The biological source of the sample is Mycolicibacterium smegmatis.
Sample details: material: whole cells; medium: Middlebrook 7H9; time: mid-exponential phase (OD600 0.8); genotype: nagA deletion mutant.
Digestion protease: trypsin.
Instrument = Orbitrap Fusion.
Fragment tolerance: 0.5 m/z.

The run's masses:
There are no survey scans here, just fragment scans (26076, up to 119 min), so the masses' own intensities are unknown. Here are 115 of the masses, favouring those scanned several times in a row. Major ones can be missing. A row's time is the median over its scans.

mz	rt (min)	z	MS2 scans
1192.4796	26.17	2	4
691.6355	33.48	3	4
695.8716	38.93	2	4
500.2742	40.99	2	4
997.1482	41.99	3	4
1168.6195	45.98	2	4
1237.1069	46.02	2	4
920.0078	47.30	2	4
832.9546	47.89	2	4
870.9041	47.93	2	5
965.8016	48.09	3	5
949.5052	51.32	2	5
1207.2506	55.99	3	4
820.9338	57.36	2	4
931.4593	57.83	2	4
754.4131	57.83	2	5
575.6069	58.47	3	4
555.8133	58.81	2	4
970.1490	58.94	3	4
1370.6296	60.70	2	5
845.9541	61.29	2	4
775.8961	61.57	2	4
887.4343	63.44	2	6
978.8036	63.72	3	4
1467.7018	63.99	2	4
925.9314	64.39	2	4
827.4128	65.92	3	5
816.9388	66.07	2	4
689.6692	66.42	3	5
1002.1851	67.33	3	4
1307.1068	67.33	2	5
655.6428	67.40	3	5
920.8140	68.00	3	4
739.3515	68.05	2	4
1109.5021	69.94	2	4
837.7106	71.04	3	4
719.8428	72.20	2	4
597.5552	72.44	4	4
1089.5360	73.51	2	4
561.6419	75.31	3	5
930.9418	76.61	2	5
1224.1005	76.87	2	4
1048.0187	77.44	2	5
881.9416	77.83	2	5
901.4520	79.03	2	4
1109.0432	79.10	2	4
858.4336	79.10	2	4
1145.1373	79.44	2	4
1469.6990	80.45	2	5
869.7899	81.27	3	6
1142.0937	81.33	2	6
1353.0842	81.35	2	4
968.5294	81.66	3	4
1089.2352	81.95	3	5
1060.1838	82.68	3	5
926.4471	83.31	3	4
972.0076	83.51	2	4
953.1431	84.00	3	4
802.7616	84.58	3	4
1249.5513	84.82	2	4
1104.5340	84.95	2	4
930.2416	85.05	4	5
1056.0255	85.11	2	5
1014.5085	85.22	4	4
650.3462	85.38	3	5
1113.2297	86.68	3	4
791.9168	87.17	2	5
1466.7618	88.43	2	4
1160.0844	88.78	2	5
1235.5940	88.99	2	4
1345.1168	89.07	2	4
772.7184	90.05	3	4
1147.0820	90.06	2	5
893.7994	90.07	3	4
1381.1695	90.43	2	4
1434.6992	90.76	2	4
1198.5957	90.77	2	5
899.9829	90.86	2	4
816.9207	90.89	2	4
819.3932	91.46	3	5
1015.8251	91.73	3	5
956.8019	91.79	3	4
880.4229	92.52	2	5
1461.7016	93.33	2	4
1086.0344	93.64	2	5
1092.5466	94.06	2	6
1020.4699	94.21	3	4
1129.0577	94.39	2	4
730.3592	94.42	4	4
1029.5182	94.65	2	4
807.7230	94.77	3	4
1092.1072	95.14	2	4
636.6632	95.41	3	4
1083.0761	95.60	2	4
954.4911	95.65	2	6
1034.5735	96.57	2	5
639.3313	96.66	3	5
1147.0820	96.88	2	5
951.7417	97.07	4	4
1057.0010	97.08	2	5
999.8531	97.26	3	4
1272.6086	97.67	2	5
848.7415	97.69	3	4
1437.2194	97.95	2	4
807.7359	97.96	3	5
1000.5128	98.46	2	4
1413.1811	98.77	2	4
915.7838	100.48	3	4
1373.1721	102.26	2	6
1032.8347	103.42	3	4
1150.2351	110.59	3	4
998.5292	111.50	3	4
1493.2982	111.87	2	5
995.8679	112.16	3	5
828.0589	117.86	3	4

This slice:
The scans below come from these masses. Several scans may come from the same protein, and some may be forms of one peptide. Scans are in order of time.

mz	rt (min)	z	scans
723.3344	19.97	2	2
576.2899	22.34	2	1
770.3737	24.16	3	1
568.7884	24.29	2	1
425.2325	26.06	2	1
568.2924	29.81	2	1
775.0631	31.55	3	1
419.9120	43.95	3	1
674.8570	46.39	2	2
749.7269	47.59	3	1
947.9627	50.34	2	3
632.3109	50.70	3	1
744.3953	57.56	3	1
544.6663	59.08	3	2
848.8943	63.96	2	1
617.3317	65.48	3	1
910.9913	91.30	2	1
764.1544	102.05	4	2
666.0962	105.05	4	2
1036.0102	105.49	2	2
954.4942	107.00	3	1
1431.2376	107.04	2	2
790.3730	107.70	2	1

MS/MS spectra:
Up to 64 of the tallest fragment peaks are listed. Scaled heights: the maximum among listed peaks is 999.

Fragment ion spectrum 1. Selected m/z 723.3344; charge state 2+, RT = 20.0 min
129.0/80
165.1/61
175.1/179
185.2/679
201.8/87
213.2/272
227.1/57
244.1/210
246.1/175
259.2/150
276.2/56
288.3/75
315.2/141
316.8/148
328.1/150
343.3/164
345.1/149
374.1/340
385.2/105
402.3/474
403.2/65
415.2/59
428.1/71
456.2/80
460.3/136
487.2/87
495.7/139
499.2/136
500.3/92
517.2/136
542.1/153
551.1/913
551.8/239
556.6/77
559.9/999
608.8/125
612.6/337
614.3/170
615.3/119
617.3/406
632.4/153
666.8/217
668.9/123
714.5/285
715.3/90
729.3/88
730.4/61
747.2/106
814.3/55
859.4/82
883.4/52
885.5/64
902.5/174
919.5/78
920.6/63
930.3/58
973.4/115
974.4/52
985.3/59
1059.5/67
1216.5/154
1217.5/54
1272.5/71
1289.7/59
Annotation: y(1) at 175.1 | y(2) at 246.1 | y(3) at 402.3 | y(4) at 517.2 | y(5) at 632.4 | y(6) at 747.2 | y(6) 2+ at 374.1 | y(8) at 919.5 | y(8) 2+ at 460.3 | y(9) 2+ at 495.7 | y(10) 2+ at 559.9 | y(11) 2+ at 617.3 | y(12) 2+ at 666.8 | b(2) at 213.2 | b(3) at 328.1 | b(4) at 456.2 | b(8) at 814.3 | y(3)-NH3 at 385.2 | y(5)-H2O at 614.3 | y(6)-H2O at 729.3 | y(8)-NH3 at 902.5 | y(9)-NH3 at 973.4 | y(11)-NH3 at 1216.5 | a(2) at 185.2 | a(4) at 428.1 | a(5) or y(4)-H2O at 499.2 | parent-H2O 2+ at 714.5 | y(3) M+1 at 403.2 | y(9)-NH3 M+1 at 974.4 | y(11)-NH3 M+1 at 1217.5
Putative peptide: LVDQAGDDDDRAR
Estimated confidence: almost certain, 99%
From: Maltokinase (mak, A0R6D9)

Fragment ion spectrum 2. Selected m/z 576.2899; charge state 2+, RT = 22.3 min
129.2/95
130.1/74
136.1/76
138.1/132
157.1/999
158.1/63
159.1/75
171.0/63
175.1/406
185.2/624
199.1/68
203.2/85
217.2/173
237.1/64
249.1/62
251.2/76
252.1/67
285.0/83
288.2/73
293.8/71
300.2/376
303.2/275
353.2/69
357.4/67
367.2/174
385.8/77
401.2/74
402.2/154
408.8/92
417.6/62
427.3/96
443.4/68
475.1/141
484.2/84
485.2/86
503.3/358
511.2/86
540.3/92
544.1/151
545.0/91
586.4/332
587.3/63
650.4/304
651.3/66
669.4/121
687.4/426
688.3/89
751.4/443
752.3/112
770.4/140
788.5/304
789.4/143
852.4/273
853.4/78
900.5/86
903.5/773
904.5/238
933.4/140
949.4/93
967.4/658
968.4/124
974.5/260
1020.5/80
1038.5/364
Annotation: y(1) at 175.1 | y(2) at 303.2 | y(3) at 402.2 | y(4) at 503.3 | y(5) at 650.4 | y(6) at 751.4 | y(7) at 852.4 | y(8) at 967.4 | y(9) at 1038.5 | b(2) at 185.2 | b(3) at 300.2 | b(4) at 401.2 | y(6)-H2O 2+ at 367.2 | y(8)-H2O at 949.4 | y(9)-H2O at 1020.5 | a(2) or y(1)-H2O at 157.1 | b(5)-H2O or y(8) 2+ at 484.2 | y(5) M+1 at 651.3 | y(6) M+1 at 752.3 | y(7) M+1 at 853.4 | y(8) M+1 at 968.4
Putative peptide: LADTTM[+15.9949]TVQR
Estimated confidence: almost certain, 99%
From: Maltokinase (mak, A0R6D9)

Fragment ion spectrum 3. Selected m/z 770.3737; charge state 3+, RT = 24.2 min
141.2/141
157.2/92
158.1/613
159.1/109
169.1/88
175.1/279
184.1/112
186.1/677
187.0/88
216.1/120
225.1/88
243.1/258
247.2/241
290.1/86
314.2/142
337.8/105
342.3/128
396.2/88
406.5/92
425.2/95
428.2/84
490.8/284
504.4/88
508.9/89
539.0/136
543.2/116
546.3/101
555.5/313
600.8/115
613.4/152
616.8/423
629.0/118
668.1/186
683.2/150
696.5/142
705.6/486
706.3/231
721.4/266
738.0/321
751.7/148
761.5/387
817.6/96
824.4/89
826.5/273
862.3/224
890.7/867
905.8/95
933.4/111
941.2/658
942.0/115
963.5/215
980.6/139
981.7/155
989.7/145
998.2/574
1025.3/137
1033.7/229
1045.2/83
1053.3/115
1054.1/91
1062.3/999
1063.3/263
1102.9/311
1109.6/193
Annotation: y(1) at 175.1 | y(6) at 683.2 | y(6) 2+ at 342.3 | y(9) at 980.6 | y(9) 2+ at 490.8 | y(10) at 1109.6 | y(10) 2+ at 555.5 | y(13) 2+ at 705.6 | y(15) 2+ at 826.5 | y(16) 2+ at 862.3 | y(18) 2+ at 941.2 | y(19) 2+ at 998.2 | y(20) 2+ at 1033.7 | y(21) 2+ at 1062.3 | b(2) at 186.1 | b(3) at 243.1 | b(4) at 314.2 | b(5) at 428.2 | y(1)-H2O at 157.2 | y(9)-NH3 at 963.5 | b(2)-NH3 at 169.1 | b(3)-H2O at 225.1 | a(2) at 158.1 | y(17) 2+ or b(19) 2+ at 890.7
Putative peptide: NAGANTGANQGQDEPAEGPVVRR picked at isotope +1
Estimated confidence: almost certain, 99%
From: N-acetylglutamate synthase (MSMEI_2625, I7FK15)

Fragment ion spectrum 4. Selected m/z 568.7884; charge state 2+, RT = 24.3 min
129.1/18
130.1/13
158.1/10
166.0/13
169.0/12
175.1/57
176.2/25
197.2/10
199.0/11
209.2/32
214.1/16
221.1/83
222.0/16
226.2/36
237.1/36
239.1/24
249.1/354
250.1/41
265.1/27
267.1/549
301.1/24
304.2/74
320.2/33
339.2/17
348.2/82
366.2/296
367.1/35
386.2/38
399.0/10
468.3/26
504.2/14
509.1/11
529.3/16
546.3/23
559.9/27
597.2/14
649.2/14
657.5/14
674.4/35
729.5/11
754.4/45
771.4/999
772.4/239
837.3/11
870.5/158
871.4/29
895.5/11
Annotation: y(1) at 175.1 | y(2) at 304.2 | y(4) at 546.3 | y(5) at 674.4 | y(6) at 771.4 | y(6) 2+ at 386.2 | y(7) at 870.5 | b(2) at 267.1 | b(3) at 366.2 | y(6)-NH3 at 754.4 | b(2)-H2O at 249.1 | b(3)-H2O at 348.2 | a(2) at 239.1 | parent-H2O 2+ at 559.9 | b(3) M+1 at 367.1 | y(6) M+1 at 772.4 | y(7) M+1 at 871.4
Putative peptide: EHVPQIEER
Estimated confidence: almost certain, 99%
From: Maltokinase (mak, A0R6D9)

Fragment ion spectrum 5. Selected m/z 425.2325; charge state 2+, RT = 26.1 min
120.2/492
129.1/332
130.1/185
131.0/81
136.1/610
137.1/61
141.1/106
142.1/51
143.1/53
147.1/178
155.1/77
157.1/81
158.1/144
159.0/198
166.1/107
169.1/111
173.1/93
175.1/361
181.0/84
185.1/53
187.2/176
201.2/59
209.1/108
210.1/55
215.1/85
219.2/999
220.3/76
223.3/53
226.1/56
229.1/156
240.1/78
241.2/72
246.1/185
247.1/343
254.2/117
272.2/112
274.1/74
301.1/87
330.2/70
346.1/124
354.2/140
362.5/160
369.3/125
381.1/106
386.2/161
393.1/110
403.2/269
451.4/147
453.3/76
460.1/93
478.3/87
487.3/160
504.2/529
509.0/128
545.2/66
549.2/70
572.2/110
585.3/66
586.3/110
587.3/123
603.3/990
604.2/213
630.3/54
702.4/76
Annotation: y(1) at 175.1 | y(4) at 403.2 | y(5) at 504.2 | y(6) at 603.3 | y(7) at 702.4 | b(2) at 247.1 | y(1)-H2O at 157.1 | y(2)-NH3 at 272.2 | y(6)-H2O at 585.3 | y(6)-NH3 at 586.3 | b(2)-H2O at 229.1 | a(2) at 219.2 | y(3) or b(3) at 346.1 | y(6) M+1 at 604.2
Putative peptide: FVVTGGNR
Estimated confidence: almost certain, 99%
From: UDP-N-acetylglucosamine 1-carboxyvinyltransferase (murA, I7FIQ1)

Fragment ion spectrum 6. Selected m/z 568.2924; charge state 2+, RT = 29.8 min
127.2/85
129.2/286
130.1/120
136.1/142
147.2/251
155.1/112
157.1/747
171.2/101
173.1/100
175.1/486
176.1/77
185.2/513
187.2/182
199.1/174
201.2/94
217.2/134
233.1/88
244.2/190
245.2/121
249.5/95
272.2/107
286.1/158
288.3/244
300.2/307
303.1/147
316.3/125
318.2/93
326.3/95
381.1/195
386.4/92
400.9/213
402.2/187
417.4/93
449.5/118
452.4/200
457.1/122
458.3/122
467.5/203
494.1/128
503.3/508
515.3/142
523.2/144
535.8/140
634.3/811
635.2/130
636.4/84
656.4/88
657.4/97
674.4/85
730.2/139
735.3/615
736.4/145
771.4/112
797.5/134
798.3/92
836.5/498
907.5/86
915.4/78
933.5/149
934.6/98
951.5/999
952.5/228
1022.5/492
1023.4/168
Relative to scan 2, this peptide measures about 15.99 Da lighter. The peaks in common include scan 2's b(2), b(3), y(1), y(2), y(3) and y(4). Shifted by that mass: that scan's y(5) to 634.3, y(6) to 735.3, y(7) to 836.5, y(8) to 951.5, y(9) to 1022.5.
Annotation: y(1) at 175.1 | y(2) at 303.1 | y(3) at 402.2 | y(4) at 503.3 | y(5) at 634.3 | y(6) at 735.3 | y(7) at 836.5 | y(8) at 951.5 | y(9) at 1022.5 | b(2) at 185.2 | b(3) at 300.2 | y(2)-NH3 at 286.1 | a(3) at 272.2 | a(2) or y(1)-H2O at 157.1 | y(8)-H2O or a(9) at 933.5 | y(5) M+1 at 635.2 | y(6) M+1 at 736.4 | y(8) M+1 at 952.5 | y(9) M+1 at 1023.4
Putative peptide: LADTTMTVQR
Estimated confidence: almost certain, 99%
From: Maltokinase (mak, A0R6D9)

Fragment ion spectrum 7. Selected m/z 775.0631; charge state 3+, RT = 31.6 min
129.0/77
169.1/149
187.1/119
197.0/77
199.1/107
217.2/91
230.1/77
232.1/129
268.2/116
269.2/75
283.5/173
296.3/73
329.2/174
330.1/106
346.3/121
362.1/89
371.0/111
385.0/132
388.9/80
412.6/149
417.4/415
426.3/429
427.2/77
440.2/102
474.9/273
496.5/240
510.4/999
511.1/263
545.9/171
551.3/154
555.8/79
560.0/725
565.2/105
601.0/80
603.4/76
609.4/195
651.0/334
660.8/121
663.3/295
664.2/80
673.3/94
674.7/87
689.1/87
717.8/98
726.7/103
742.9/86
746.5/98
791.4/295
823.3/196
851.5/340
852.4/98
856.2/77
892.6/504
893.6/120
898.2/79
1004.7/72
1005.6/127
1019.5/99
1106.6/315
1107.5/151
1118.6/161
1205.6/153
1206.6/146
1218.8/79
Annotation: y(2) at 232.1 | y(3) at 346.3 | y(6) at 663.3 | y(7) at 791.4 | y(8) at 892.6 | y(9) at 1005.6 | y(10) at 1106.6 | y(11) at 1205.6 | y(11) 2+ at 603.4 | b(3) at 329.2 | b(5) at 565.2 | b(8) at 851.5 | b(8) 2+ at 426.3 | b(9) 2+ at 474.9 | b(10) at 1019.5 | b(10) 2+ at 510.4 | b(11) at 1118.6 | b(11) 2+ at 560.0 | b(12) 2+ at 609.4 | b(13)-H2O 2+ at 651.0 | y(6) M+1 at 664.2 | b(8) M+1 at 852.4 | y(8) M+1 at 893.6 | y(10) M+1 at 1107.5 | y(11) M+1 at 1206.6
Putative peptide: RGDVHASQPAVVTITQSTENGR
Estimated confidence: almost certain, 99%
From: L-threonine aldolase (MSMEI_4344, I7GDH3)

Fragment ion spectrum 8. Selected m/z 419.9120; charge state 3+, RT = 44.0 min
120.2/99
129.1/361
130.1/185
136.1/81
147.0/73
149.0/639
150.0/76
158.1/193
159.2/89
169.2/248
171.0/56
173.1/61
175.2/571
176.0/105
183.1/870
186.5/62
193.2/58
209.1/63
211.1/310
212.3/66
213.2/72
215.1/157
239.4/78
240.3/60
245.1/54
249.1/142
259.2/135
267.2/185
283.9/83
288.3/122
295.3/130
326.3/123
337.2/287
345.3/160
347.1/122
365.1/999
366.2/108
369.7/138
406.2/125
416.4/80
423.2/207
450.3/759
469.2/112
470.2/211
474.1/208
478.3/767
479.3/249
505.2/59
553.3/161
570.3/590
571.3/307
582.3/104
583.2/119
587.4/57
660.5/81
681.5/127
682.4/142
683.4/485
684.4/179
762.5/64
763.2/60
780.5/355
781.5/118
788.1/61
Annotation: y(1) at 175.2 | y(3) at 423.2 | y(4) at 570.3 | y(5) at 683.4 | y(6) at 780.5 | b(3) at 365.1 | b(3) 2+ at 183.1 | b(4) at 478.3 | b(5) 2+ at 288.3 | y(1)-NH3 at 158.1 | y(3)-NH3 at 406.2 | y(4)-NH3 at 553.3 | b(2)-NH3 at 211.1 | a(1) at 129.1 | a(3) at 337.2 | imm F at 120.2 | b(3) M+1 at 366.2 | b(4) M+1 at 479.3 | y(5) M+1 at 684.4 | y(6) M+1 at 781.5
Putative peptide: RAHLPIFFTR
Estimated confidence: almost certain, 99%
From: Isochorismatase hydrolase (MSMEI_4027, I7FGE6)

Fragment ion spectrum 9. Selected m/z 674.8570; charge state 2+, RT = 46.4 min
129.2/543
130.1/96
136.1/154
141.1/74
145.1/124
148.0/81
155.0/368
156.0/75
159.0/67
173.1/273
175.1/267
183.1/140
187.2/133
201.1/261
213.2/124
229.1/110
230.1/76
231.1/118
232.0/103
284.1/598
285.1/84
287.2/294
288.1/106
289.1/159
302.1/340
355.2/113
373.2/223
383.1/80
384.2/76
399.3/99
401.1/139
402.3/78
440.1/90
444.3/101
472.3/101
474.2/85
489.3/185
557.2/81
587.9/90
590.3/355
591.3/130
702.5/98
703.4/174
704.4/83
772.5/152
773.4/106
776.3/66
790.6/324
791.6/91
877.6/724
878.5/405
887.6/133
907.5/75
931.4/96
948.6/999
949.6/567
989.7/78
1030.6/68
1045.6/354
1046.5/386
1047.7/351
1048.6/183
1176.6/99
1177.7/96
Annotation: y(1) at 175.1 | y(3) at 289.1 | y(4) at 402.3 | y(5) at 489.3 | y(6) at 590.3 | y(7) at 703.4 | y(8) at 790.6 | y(9) at 877.6 | y(10) at 948.6 | y(12) at 1176.6 | b(2) at 173.1 | b(3) at 302.1 | b(4) at 401.1 | b(5) at 472.3 | y(11)-NH3 at 1030.6 | b(2)-H2O at 155.0 | b(3)-H2O at 284.1 | b(4)-H2O at 383.1 | a(2) at 145.1 | a(4) at 373.2 | a(5) at 444.3 | y(6) M+1 at 591.3 | y(7) M+1 at 704.4 | y(8) M+1 at 791.6 | y(9) M+1 at 878.5 | y(10) M+1 at 949.6
Putative peptide: ATEVASSITSLGGR
Estimated confidence: almost certain, 99%
From: Short-chain dehydrogenase/reductase SDR (MSMEI_2476, I7G8P9)

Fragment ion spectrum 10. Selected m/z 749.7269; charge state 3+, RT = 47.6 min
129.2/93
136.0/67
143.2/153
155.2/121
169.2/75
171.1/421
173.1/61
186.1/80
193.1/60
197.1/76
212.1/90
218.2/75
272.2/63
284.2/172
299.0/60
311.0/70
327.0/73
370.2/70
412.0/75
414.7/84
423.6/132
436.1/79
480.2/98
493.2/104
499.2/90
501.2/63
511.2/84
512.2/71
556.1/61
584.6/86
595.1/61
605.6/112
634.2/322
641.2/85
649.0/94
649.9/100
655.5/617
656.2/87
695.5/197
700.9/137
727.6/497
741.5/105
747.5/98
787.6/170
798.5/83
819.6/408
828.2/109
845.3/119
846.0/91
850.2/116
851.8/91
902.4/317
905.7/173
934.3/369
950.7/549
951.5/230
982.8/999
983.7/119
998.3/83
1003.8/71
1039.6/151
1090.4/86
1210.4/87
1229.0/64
Annotation: y(3) 2+ at 173.1 | y(7) at 828.2 | y(7) 2+ at 414.7 | y(13) 2+ at 727.6 | y(15) 2+ at 819.6 | y(17) 2+ at 905.7 | y(18) 2+ at 934.3 | y(19) 2+ at 982.8 | b(2) at 171.1 | b(3) at 284.2 | a(2) at 143.2 | y(11) 2+ or y(19) 3+ at 655.5
Putative peptide: VALPGGDAIGSRPLDM[+15.9949]HQAGLR
Estimated confidence: almost certain, 99%
From: UDP-N-acetylglucosamine 1-carboxyvinyltransferase (murA, I7FIQ1)

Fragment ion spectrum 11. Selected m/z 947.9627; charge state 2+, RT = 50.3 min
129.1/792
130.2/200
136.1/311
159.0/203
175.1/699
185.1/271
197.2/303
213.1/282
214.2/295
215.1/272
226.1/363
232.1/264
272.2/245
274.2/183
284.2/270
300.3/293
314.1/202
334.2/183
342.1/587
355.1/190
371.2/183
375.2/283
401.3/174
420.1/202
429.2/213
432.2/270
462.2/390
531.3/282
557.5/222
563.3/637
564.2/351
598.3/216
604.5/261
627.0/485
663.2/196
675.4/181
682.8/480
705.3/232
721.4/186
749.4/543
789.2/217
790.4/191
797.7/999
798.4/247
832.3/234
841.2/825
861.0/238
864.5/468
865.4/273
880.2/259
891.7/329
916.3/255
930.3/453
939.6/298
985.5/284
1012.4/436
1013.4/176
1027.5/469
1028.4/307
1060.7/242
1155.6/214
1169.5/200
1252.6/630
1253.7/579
Annotation: y(1) at 175.1 | y(5) at 563.3 | y(7) at 749.4 | y(8) at 864.5 | y(9) at 1027.5 | y(10) at 1155.6 | y(11) at 1252.6 | y(11) 2+ at 627.0 | y(14) 2+ at 797.7 | y(15) 2+ at 841.2 | y(16) 2+ at 891.7 | b(2) at 215.1 | b(16) 2+ at 861.0 | b(2)-H2O at 197.2 | b(3)-H2O at 284.2 | a(4) at 371.2 | y(2) or a(3) at 274.2 | imm Y at 136.1 | y(8) M+1 at 865.4 | y(9) M+1 at 1028.4 | y(11) M+1 at 1253.7
Putative peptide: ITSPDEPKYDADFAAVR
Estimated confidence: almost certain, 99%
From: UDP-N-acetylglucosamine 1-carboxyvinyltransferase (murA, I7FIQ1)

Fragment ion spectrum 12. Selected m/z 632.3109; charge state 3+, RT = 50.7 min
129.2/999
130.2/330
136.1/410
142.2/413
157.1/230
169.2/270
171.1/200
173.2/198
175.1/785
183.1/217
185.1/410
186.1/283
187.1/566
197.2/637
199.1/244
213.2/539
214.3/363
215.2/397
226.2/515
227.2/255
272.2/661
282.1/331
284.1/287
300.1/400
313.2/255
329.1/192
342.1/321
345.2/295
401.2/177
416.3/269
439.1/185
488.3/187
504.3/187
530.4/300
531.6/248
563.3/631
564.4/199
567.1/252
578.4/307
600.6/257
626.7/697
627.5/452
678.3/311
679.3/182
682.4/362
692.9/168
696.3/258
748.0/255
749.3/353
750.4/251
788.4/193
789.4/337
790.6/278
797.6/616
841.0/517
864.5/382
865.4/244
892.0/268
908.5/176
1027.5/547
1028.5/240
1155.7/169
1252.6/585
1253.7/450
Same neutral mass as scan 11, in a different charge state and at about the same time. Shared peaks include that scan's y(1), y(5), y(8), y(9), y(10), y(11), y(14) 2+ and y(15) 2+.
Annotation: y(1) at 175.1 | y(3) at 345.2 | y(3) 2+ at 173.2 | y(4) at 416.3 | y(5) at 563.3 | y(5) 2+ at 282.1 | y(6) at 678.3 | y(8) at 864.5 | y(9) at 1027.5 | y(10) at 1155.7 | y(10) 2+ at 578.4 | y(11) at 1252.6 | y(14) 2+ at 797.6 | y(15) 2+ at 841.0 | b(2) at 215.2 | y(1)-H2O at 157.1 | y(14)-H2O 2+ at 788.4 | b(3)-H2O at 284.1 | a(2) at 187.1 | y(7) or y(13) 2+ at 749.3 | imm Y at 136.1 | y(5) M+1 at 564.4 | y(6) M+1 at 679.3 | y(8) M+1 at 865.4 | y(9) M+1 at 1028.5 | y(11) M+1 at 1253.7
Putative peptide: ITSPDEPKYDADFAAVR
Estimated confidence: almost certain, 99%
From: UDP-N-acetylglucosamine 1-carboxyvinyltransferase (murA, I7FIQ1)

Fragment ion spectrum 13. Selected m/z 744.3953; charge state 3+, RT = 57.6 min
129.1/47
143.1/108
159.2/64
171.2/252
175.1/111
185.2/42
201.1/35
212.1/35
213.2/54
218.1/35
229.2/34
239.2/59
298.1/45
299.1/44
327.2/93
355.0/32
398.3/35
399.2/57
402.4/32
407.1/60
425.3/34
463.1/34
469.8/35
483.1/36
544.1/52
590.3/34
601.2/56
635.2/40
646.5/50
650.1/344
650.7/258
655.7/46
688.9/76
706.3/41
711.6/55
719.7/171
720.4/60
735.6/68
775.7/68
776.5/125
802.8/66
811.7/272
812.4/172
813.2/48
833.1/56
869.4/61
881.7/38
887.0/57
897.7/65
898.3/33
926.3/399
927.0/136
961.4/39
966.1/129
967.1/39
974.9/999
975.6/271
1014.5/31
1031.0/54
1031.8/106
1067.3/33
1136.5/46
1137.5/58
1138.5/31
Against scan 10, the neutral mass is about 15.99 Da lighter. Recurring here: scan 10's b(2). Moved by the same mass, divided by the ion's charge: that scan's y(13) 2+ to 719.7, y(15) 2+ to 811.7, y(17) 2+ to 897.7, y(18) 2+ to 926.3, y(19) 2+ to 974.9.
Annotation: y(1) at 175.1 | y(10) at 1137.5 | y(13) 2+ at 719.7 | y(15) 2+ at 811.7 | y(17) 2+ at 897.7 | y(18) 2+ at 926.3 | y(19) 2+ at 974.9 | y(19) 3+ at 650.1 | y(20) 2+ at 1031.0 | b(2) at 171.2 | b(11) 2+ at 469.8 | y(3)-H2O at 327.2 | y(4)-NH3 at 399.2 | a(2) at 143.1 | y(10) M+1 at 1138.5
Putative peptide: VALPGGDAIGSRPLDMHQAGLR
Estimated confidence: almost certain, 99%
From: UDP-N-acetylglucosamine 1-carboxyvinyltransferase (murA, I7FIQ1)

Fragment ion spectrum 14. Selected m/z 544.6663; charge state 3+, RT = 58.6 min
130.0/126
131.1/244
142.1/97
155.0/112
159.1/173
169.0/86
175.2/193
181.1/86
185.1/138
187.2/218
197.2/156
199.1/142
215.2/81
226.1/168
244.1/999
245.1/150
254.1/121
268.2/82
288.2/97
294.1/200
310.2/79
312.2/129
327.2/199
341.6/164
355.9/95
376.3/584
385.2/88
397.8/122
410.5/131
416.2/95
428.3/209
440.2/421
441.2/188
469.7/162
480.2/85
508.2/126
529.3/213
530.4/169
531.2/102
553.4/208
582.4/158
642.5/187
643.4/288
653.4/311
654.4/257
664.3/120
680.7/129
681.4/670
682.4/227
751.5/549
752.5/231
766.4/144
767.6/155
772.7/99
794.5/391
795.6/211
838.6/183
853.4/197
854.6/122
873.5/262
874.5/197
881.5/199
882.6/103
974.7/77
Annotation: y(2) at 244.1 | y(4) at 440.2 | y(5) at 553.4 | y(6) at 654.4 | y(7) at 751.5 | y(7) 2+ at 376.3 | y(8) at 838.6 | b(2) at 159.1 | b(4) at 428.3 | b(6) at 582.4 | b(7) at 681.4 | b(8) at 794.5 | b(8) 2+ at 397.8 | b(9) at 881.5 | y(1)-NH3 at 130.0 | y(2)-H2O at 226.1 | b(3)-H2O at 254.1 | a(2) at 131.1 | a(7) at 653.4 | b(7) M+1 at 682.4 | y(7) M+1 at 752.5 | b(8) M+1 at 795.6 | b(9) M+1 at 882.6
Putative peptide: SALRPGVLSPTLPVPK
Estimated confidence: almost certain, 99%
From: Methionine aminopeptidase (map, I7FJS2)

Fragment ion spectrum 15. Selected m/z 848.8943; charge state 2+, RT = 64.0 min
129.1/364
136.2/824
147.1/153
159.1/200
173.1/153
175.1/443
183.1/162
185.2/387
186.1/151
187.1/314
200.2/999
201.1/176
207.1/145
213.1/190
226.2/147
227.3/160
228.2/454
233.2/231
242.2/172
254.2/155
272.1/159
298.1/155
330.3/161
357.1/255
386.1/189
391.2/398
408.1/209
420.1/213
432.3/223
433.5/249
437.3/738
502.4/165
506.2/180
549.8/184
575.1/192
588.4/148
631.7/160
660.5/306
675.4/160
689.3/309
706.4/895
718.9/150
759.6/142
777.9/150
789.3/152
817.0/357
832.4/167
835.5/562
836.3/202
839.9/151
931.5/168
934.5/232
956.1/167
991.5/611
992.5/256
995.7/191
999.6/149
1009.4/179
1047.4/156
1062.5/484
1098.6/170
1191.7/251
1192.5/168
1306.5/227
Annotation: y(1) at 175.1 | y(3) at 437.3 | y(6) at 706.4 | y(7) at 835.5 | y(8) at 934.5 | y(9) at 991.5 | y(10) at 1062.5 | y(11) at 1191.7 | y(12) at 1306.5 | b(2) at 228.2 | b(3) at 391.2 | b(4) at 506.2 | b(6)-NH3 at 689.3 | a(2) at 200.2 | parent-H2O 2+ at 839.9 | imm Y at 136.2 | y(7) M+1 at 836.3 | y(9) M+1 at 992.5 | y(11) M+1 at 1192.5
Putative peptide: NLYDEAGVEPGDVYR
Estimated confidence: almost certain, 99%
From: nitric oxide dioxygenase (MSMEG_1336, A0QS38)

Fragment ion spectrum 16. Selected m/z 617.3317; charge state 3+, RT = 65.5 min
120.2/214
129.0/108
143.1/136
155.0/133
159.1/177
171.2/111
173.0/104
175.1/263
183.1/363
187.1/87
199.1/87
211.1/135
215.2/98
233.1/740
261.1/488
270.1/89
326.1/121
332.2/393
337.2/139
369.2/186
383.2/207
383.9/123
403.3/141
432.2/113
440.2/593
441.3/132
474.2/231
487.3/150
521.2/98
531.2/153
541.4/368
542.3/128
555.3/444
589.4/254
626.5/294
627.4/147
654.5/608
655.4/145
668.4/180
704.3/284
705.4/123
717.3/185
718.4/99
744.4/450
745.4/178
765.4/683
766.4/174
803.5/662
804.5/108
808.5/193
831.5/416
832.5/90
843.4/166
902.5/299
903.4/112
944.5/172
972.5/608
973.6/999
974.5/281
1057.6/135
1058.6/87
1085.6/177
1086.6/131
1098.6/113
Annotation: y(1) at 175.1 | y(3) at 369.2 | y(4) at 440.2 | y(5) at 555.3 | y(6) at 668.4 | y(7) at 765.4 | y(7) 2+ at 383.2 | b(3) at 403.3 | b(6) at 744.4 | b(7) at 843.4 | b(8) at 972.5 | b(9) at 1085.6 | y(4) M+1 at 441.3 | b(6) M+1 at 745.4 | y(7) M+1 at 766.4 | b(9) M+1 at 1086.6
Putative peptide: FVREPDVELPLDAPPR
Estimated confidence: almost certain, 99%
From: Maltokinase (mak, A0R6D9)

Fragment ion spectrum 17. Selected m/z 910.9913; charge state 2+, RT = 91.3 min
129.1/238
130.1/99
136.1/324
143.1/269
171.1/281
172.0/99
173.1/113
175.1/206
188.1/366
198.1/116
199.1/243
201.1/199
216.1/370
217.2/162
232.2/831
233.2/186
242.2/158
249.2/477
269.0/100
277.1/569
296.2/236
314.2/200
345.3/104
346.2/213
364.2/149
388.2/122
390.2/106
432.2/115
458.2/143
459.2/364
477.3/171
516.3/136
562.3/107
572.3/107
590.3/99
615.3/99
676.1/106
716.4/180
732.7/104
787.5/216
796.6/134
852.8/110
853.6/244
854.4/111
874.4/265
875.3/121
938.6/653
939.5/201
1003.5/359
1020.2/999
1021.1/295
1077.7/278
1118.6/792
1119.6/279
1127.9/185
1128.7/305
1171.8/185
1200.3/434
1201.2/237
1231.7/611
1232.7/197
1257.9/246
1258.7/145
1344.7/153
Annotation: y(1) at 175.1 | y(3) at 388.2 | y(4) at 516.3 | y(5) at 615.3 | y(6) at 716.4 | y(7) at 787.5 | y(8) at 874.4 | y(9) at 1003.5 | y(10) at 1118.6 | y(11) at 1231.7 | y(12) at 1344.7 | b(2) at 277.1 | b(3) at 390.2 | b(4) at 477.3 | b(5) at 590.3 | b(4)-H2O at 459.2 | b(5)-H2O at 572.3 | a(2) at 249.2 | a(5) at 562.3 | y(8) M+1 at 875.3 | y(10) M+1 at 1119.6 | y(11) M+1 at 1232.7
Putative peptide: YLLSLIDESATVQNVR
Estimated confidence: almost certain, 99%
From: Maltokinase (mak, A0R6D9)

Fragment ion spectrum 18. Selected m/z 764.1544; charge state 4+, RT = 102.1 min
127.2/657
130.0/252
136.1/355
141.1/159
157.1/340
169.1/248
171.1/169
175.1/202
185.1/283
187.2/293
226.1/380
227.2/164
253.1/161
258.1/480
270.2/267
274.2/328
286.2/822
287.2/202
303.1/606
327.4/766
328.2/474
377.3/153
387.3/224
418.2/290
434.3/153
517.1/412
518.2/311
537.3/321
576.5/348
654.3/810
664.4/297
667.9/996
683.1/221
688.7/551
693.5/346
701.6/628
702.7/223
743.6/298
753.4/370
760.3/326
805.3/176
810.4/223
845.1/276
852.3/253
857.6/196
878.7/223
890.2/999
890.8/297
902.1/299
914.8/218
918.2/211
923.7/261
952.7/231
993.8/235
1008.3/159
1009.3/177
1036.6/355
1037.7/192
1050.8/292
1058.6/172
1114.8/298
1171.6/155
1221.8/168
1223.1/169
Annotation: y(1) at 175.1 | y(3) at 303.1 | y(4) at 418.2 | y(5) at 517.1 | y(6) at 654.3 | y(7) at 753.4 | y(7) 2+ at 377.3 | y(10) at 1036.6 | y(13) 2+ at 701.6 | y(15) 2+ at 805.3 | y(15) 3+ at 537.3 | y(19) 2+ at 1050.8 | y(20) 2+ at 1114.8 | y(20) 3+ at 743.6 | y(21) 2+ at 1171.6 | y(22) 2+ at 1221.8 | y(23) 3+ at 857.6 | y(24) 3+ at 890.2 | y(25) 3+ at 923.7 | b(2) at 286.2 | b(3) at 387.3 | y(1)-H2O at 157.1 | a(2) at 258.1 | y(10) M+1 at 1037.7
Putative peptide: VWTPQTIKDFIDHAHDLGLLVHVDGAR
Estimated confidence: almost certain, 99%
From: L-threonine aldolase (MSMEI_4344, I7GDH3)

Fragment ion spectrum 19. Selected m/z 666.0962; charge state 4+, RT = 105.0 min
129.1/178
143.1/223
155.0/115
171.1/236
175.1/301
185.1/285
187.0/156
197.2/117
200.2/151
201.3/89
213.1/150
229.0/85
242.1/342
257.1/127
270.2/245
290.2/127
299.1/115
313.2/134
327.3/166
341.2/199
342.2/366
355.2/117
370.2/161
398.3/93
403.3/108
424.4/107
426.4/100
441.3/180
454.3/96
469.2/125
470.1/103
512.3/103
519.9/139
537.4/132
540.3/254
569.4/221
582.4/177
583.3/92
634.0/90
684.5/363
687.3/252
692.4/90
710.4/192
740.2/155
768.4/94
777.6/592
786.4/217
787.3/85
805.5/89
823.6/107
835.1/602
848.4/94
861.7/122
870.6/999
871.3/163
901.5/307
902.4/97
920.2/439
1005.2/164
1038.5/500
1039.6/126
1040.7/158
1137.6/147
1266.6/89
Annotation: y(1) at 175.1 | y(2) at 290.2 | y(3) at 403.3 | y(4) at 540.3 | y(5) at 687.3 | y(6) at 786.4 | y(7) at 901.5 | y(8) at 1038.5 | y(8) 2+ at 519.9 | y(9) at 1137.6 | y(9) 2+ at 569.4 | y(10) at 1266.6 | y(10) 2+ at 634.0 | y(11) 2+ at 684.5 | y(13) 2+ at 777.6 | y(14) 2+ at 835.1 | y(15) 2+ at 870.6 | y(16) 2+ at 920.2 | y(18) 2+ at 1005.2 | y(19) 2+ at 1040.7 | b(2) at 129.1 | b(3) at 200.2 | b(4) at 257.1 | b(5) at 370.2 | b(6) at 469.2 | b(7) at 582.4 | b(9) at 710.4 | b(10) at 823.6 | b(9)-H2O at 692.4 | b(10)-H2O at 805.5 | a(5) at 342.2 | a(6) at 441.3 | y(6)-H2O or y(13)-H2O 2+ at 768.4 | y(6) M+1 at 787.3 | y(7) M+1 at 902.4 | y(8) M+1 at 1039.6
Putative peptide: AGAGLVLAGLVADGETEVHDVFHIDR
Estimated confidence: almost certain, 99%
From: UDP-N-acetylglucosamine 1-carboxyvinyltransferase (murA, I7FIQ1)

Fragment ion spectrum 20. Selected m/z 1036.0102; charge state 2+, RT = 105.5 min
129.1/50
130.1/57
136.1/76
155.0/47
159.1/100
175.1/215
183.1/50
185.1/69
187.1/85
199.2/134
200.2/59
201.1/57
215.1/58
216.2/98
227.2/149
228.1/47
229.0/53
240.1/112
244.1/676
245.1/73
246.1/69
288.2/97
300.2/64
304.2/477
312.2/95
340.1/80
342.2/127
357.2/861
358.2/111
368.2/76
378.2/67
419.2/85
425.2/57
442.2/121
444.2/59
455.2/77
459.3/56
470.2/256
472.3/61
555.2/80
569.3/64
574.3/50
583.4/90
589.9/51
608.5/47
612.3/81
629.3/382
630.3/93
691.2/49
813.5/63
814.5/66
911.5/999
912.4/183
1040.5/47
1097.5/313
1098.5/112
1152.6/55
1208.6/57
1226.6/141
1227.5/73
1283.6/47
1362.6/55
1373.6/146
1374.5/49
Annotation: y(1) at 175.1 | y(2) at 304.2 | y(3) at 419.2 | y(5) at 629.3 | y(7) at 814.5 | y(8) at 911.5 | y(9) at 1040.5 | y(10) at 1097.5 | y(11) at 1226.6 | y(12) at 1373.6 | b(2) at 244.1 | b(3) at 357.2 | b(4) at 470.2 | b(5) at 583.4 | y(5)-NH3 at 612.3 | y(11)-H2O at 1208.6 | a(2) at 216.2 | a(4) at 442.2 | imm W at 159.1 | b(3) M+1 at 358.2 | y(5) M+1 at 630.3 | y(8) M+1 at 912.4 | y(10) M+1 at 1098.5 | y(11) M+1 at 1227.5 | y(12) M+1 at 1374.5
Putative peptide: GWLLIDFEGEPGQPLDER
Estimated confidence: almost certain, 99%
From: Maltokinase (mak, A0R6D9)

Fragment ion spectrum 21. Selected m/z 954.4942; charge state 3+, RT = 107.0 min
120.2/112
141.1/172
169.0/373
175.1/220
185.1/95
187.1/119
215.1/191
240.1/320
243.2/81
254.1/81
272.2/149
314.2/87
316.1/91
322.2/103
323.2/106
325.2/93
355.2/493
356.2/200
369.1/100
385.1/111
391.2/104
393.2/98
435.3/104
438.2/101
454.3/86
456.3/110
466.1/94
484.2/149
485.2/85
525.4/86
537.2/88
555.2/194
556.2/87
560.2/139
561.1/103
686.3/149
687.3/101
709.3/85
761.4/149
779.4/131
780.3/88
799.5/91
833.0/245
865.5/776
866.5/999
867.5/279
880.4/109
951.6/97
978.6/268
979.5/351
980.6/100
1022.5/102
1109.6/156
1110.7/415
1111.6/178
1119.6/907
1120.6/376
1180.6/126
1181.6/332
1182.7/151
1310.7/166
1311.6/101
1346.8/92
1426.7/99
Annotation: y(1) at 175.1 | y(3) at 391.2 | y(7) at 779.4 | y(8) at 880.4 | y(9) at 951.6 | y(10) at 1022.5 | y(11) at 1119.6 | y(13) at 1346.8 | b(3) at 272.2 | b(4) at 385.1 | b(5) at 456.3 | b(14) 2+ at 709.3 | y(7)-H2O at 761.4 | b(3)-H2O at 254.1 | b(5)-H2O at 438.2 | b(6)-H2O at 525.4 | imm F at 120.2 | y(11) M+1 at 1120.6
Putative peptide: GLTLASPTDANEVFVNLPAATFAAVSER
Estimated confidence: highly likely, 90%
From: L-threonine aldolase (MSMEI_4344, I7GDH3)

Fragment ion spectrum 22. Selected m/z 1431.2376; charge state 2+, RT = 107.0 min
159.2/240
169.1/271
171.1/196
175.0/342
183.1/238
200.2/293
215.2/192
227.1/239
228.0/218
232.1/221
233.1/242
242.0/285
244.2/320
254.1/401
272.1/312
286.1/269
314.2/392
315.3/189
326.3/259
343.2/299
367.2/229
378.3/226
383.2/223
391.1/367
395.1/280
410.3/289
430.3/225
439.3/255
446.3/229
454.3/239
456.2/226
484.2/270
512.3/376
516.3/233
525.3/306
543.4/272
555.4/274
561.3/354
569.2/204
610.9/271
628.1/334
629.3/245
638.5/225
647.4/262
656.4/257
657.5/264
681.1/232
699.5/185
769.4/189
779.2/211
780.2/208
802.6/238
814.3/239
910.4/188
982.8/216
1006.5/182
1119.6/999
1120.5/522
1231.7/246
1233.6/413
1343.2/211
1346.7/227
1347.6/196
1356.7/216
Same neutral mass as scan 21, at another charge and at about the same time. Shared peaks include that scan's b(3), b(5), y(1), y(3), y(11) and y(13).
Annotation: y(1) at 175.0 | y(3) at 391.1 | y(5) at 561.3 | y(11) at 1119.6 | y(13) at 1346.7 | b(2) at 171.1 | b(3) at 272.1 | b(5) at 456.2 | b(6) at 543.4 | y(2)-H2O at 286.1 | b(3)-H2O at 254.1 | b(4)-H2O at 367.2 | b(6)-H2O at 525.3 | a(3) at 244.2 | y(11) M+1 at 1120.5 | y(13) M+1 at 1347.6
Putative peptide: GLTLASPTDANEVFVNLPAATFAAVSER
Estimated confidence: highly likely, 90%
From: L-threonine aldolase (MSMEI_4344, I7GDH3)

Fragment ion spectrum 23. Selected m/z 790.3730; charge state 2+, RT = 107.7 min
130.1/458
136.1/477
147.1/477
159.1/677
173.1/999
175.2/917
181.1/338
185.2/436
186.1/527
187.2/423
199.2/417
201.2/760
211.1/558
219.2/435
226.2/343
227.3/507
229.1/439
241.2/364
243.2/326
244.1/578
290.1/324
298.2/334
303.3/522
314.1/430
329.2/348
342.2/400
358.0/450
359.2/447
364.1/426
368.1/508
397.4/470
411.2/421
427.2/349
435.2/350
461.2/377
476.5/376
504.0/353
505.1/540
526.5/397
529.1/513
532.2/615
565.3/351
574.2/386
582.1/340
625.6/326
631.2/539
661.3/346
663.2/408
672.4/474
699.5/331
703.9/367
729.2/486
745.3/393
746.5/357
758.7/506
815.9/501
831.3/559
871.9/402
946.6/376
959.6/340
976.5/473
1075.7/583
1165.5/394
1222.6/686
Annotation: y(1) at 175.2 | y(2) at 303.3 | y(4) at 532.2 | y(6) at 831.3 | y(7) at 946.6 | y(8) at 1075.7 | y(9) at 1222.6 | b(1) at 130.1 | b(2) at 229.1 | b(3) at 358.0 | b(4) at 505.1 | b(2)-H2O at 211.1 | a(2) at 201.2 | imm W at 159.1
Putative peptide: [+42.0106]-SVEFEDWLTQQR
Estimated confidence: almost certain, 99%
From: Maltokinase (mak, A0R6D9)

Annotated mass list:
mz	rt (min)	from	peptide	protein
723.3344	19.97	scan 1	LVDQAGDDDDRAR	mak
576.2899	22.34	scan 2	LADTTM[+15.9949]TVQR	mak
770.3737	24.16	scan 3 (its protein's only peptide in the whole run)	NAGANTGANQGQDEPAEGPVVRR picked at isotope +1	N-acetylglutamate synthase (I7FK15) (rests on one peptide)
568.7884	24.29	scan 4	EHVPQIEER	mak
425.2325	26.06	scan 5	FVVTGGNR	murA
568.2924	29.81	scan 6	LADTTMTVQR	mak
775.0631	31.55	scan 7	RGDVHASQPAVVTITQSTENGR	L-threonine aldolase (I7GDH3)
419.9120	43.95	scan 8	RAHLPIFFTR	Isochorismatase hydrolase (I7FGE6)
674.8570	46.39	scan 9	ATEVASSITSLGGR	Short-chain dehydrogenase/reductase SDR (I7G8P9)
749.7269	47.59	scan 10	VALPGGDAIGSRPLDM[+15.9949]HQAGLR	murA
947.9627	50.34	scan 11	ITSPDEPKYDADFAAVR	murA
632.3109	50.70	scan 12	ITSPDEPKYDADFAAVR	murA
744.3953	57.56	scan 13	VALPGGDAIGSRPLDMHQAGLR	murA
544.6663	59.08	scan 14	SALRPGVLSPTLPVPK	map
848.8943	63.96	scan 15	NLYDEAGVEPGDVYR	nitric oxide dioxygenase (A0QS38)
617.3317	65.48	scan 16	FVREPDVELPLDAPPR	mak
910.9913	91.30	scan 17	YLLSLIDESATVQNVR	mak
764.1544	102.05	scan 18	VWTPQTIKDFIDHAHDLGLLVHVDGAR	L-threonine aldolase (I7GDH3)
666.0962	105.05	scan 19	AGAGLVLAGLVADGETEVHDVFHIDR	murA
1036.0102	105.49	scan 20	GWLLIDFEGEPGQPLDER	mak
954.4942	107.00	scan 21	GLTLASPTDANEVFVNLPAATFAAVSER	L-threonine aldolase (I7GDH3)
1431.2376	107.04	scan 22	GLTLASPTDANEVFVNLPAATFAAVSER	L-threonine aldolase (I7GDH3)
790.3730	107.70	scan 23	[+42.0106]-SVEFEDWLTQQR	mak

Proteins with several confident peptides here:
- Scans 1, 2, 4, 6, 16, 17, 20 and 23: 7 peptides of Maltokinase (mak, A0R6D9). These scans cover residues 2-13, 94-125, 279-287, 291-300, 316-333 and 358-370 of its 441 residues.
- Scans 5, 10, 11, 12, 13 and 19: 4 peptides of UDP-N-acetylglucosamine 1-carboxyvinyltransferase (murA, I7FIQ1). These scans cover residues 5-12, 74-90, 111-132 and 372-397 of its 418 residues.
- Scans 7, 18, 21 and 22: 3 peptides of L-threonine aldolase (MSMEI_4344, I7GDH3). These scans cover residues 130-178 and 278-305 of its 341 residues.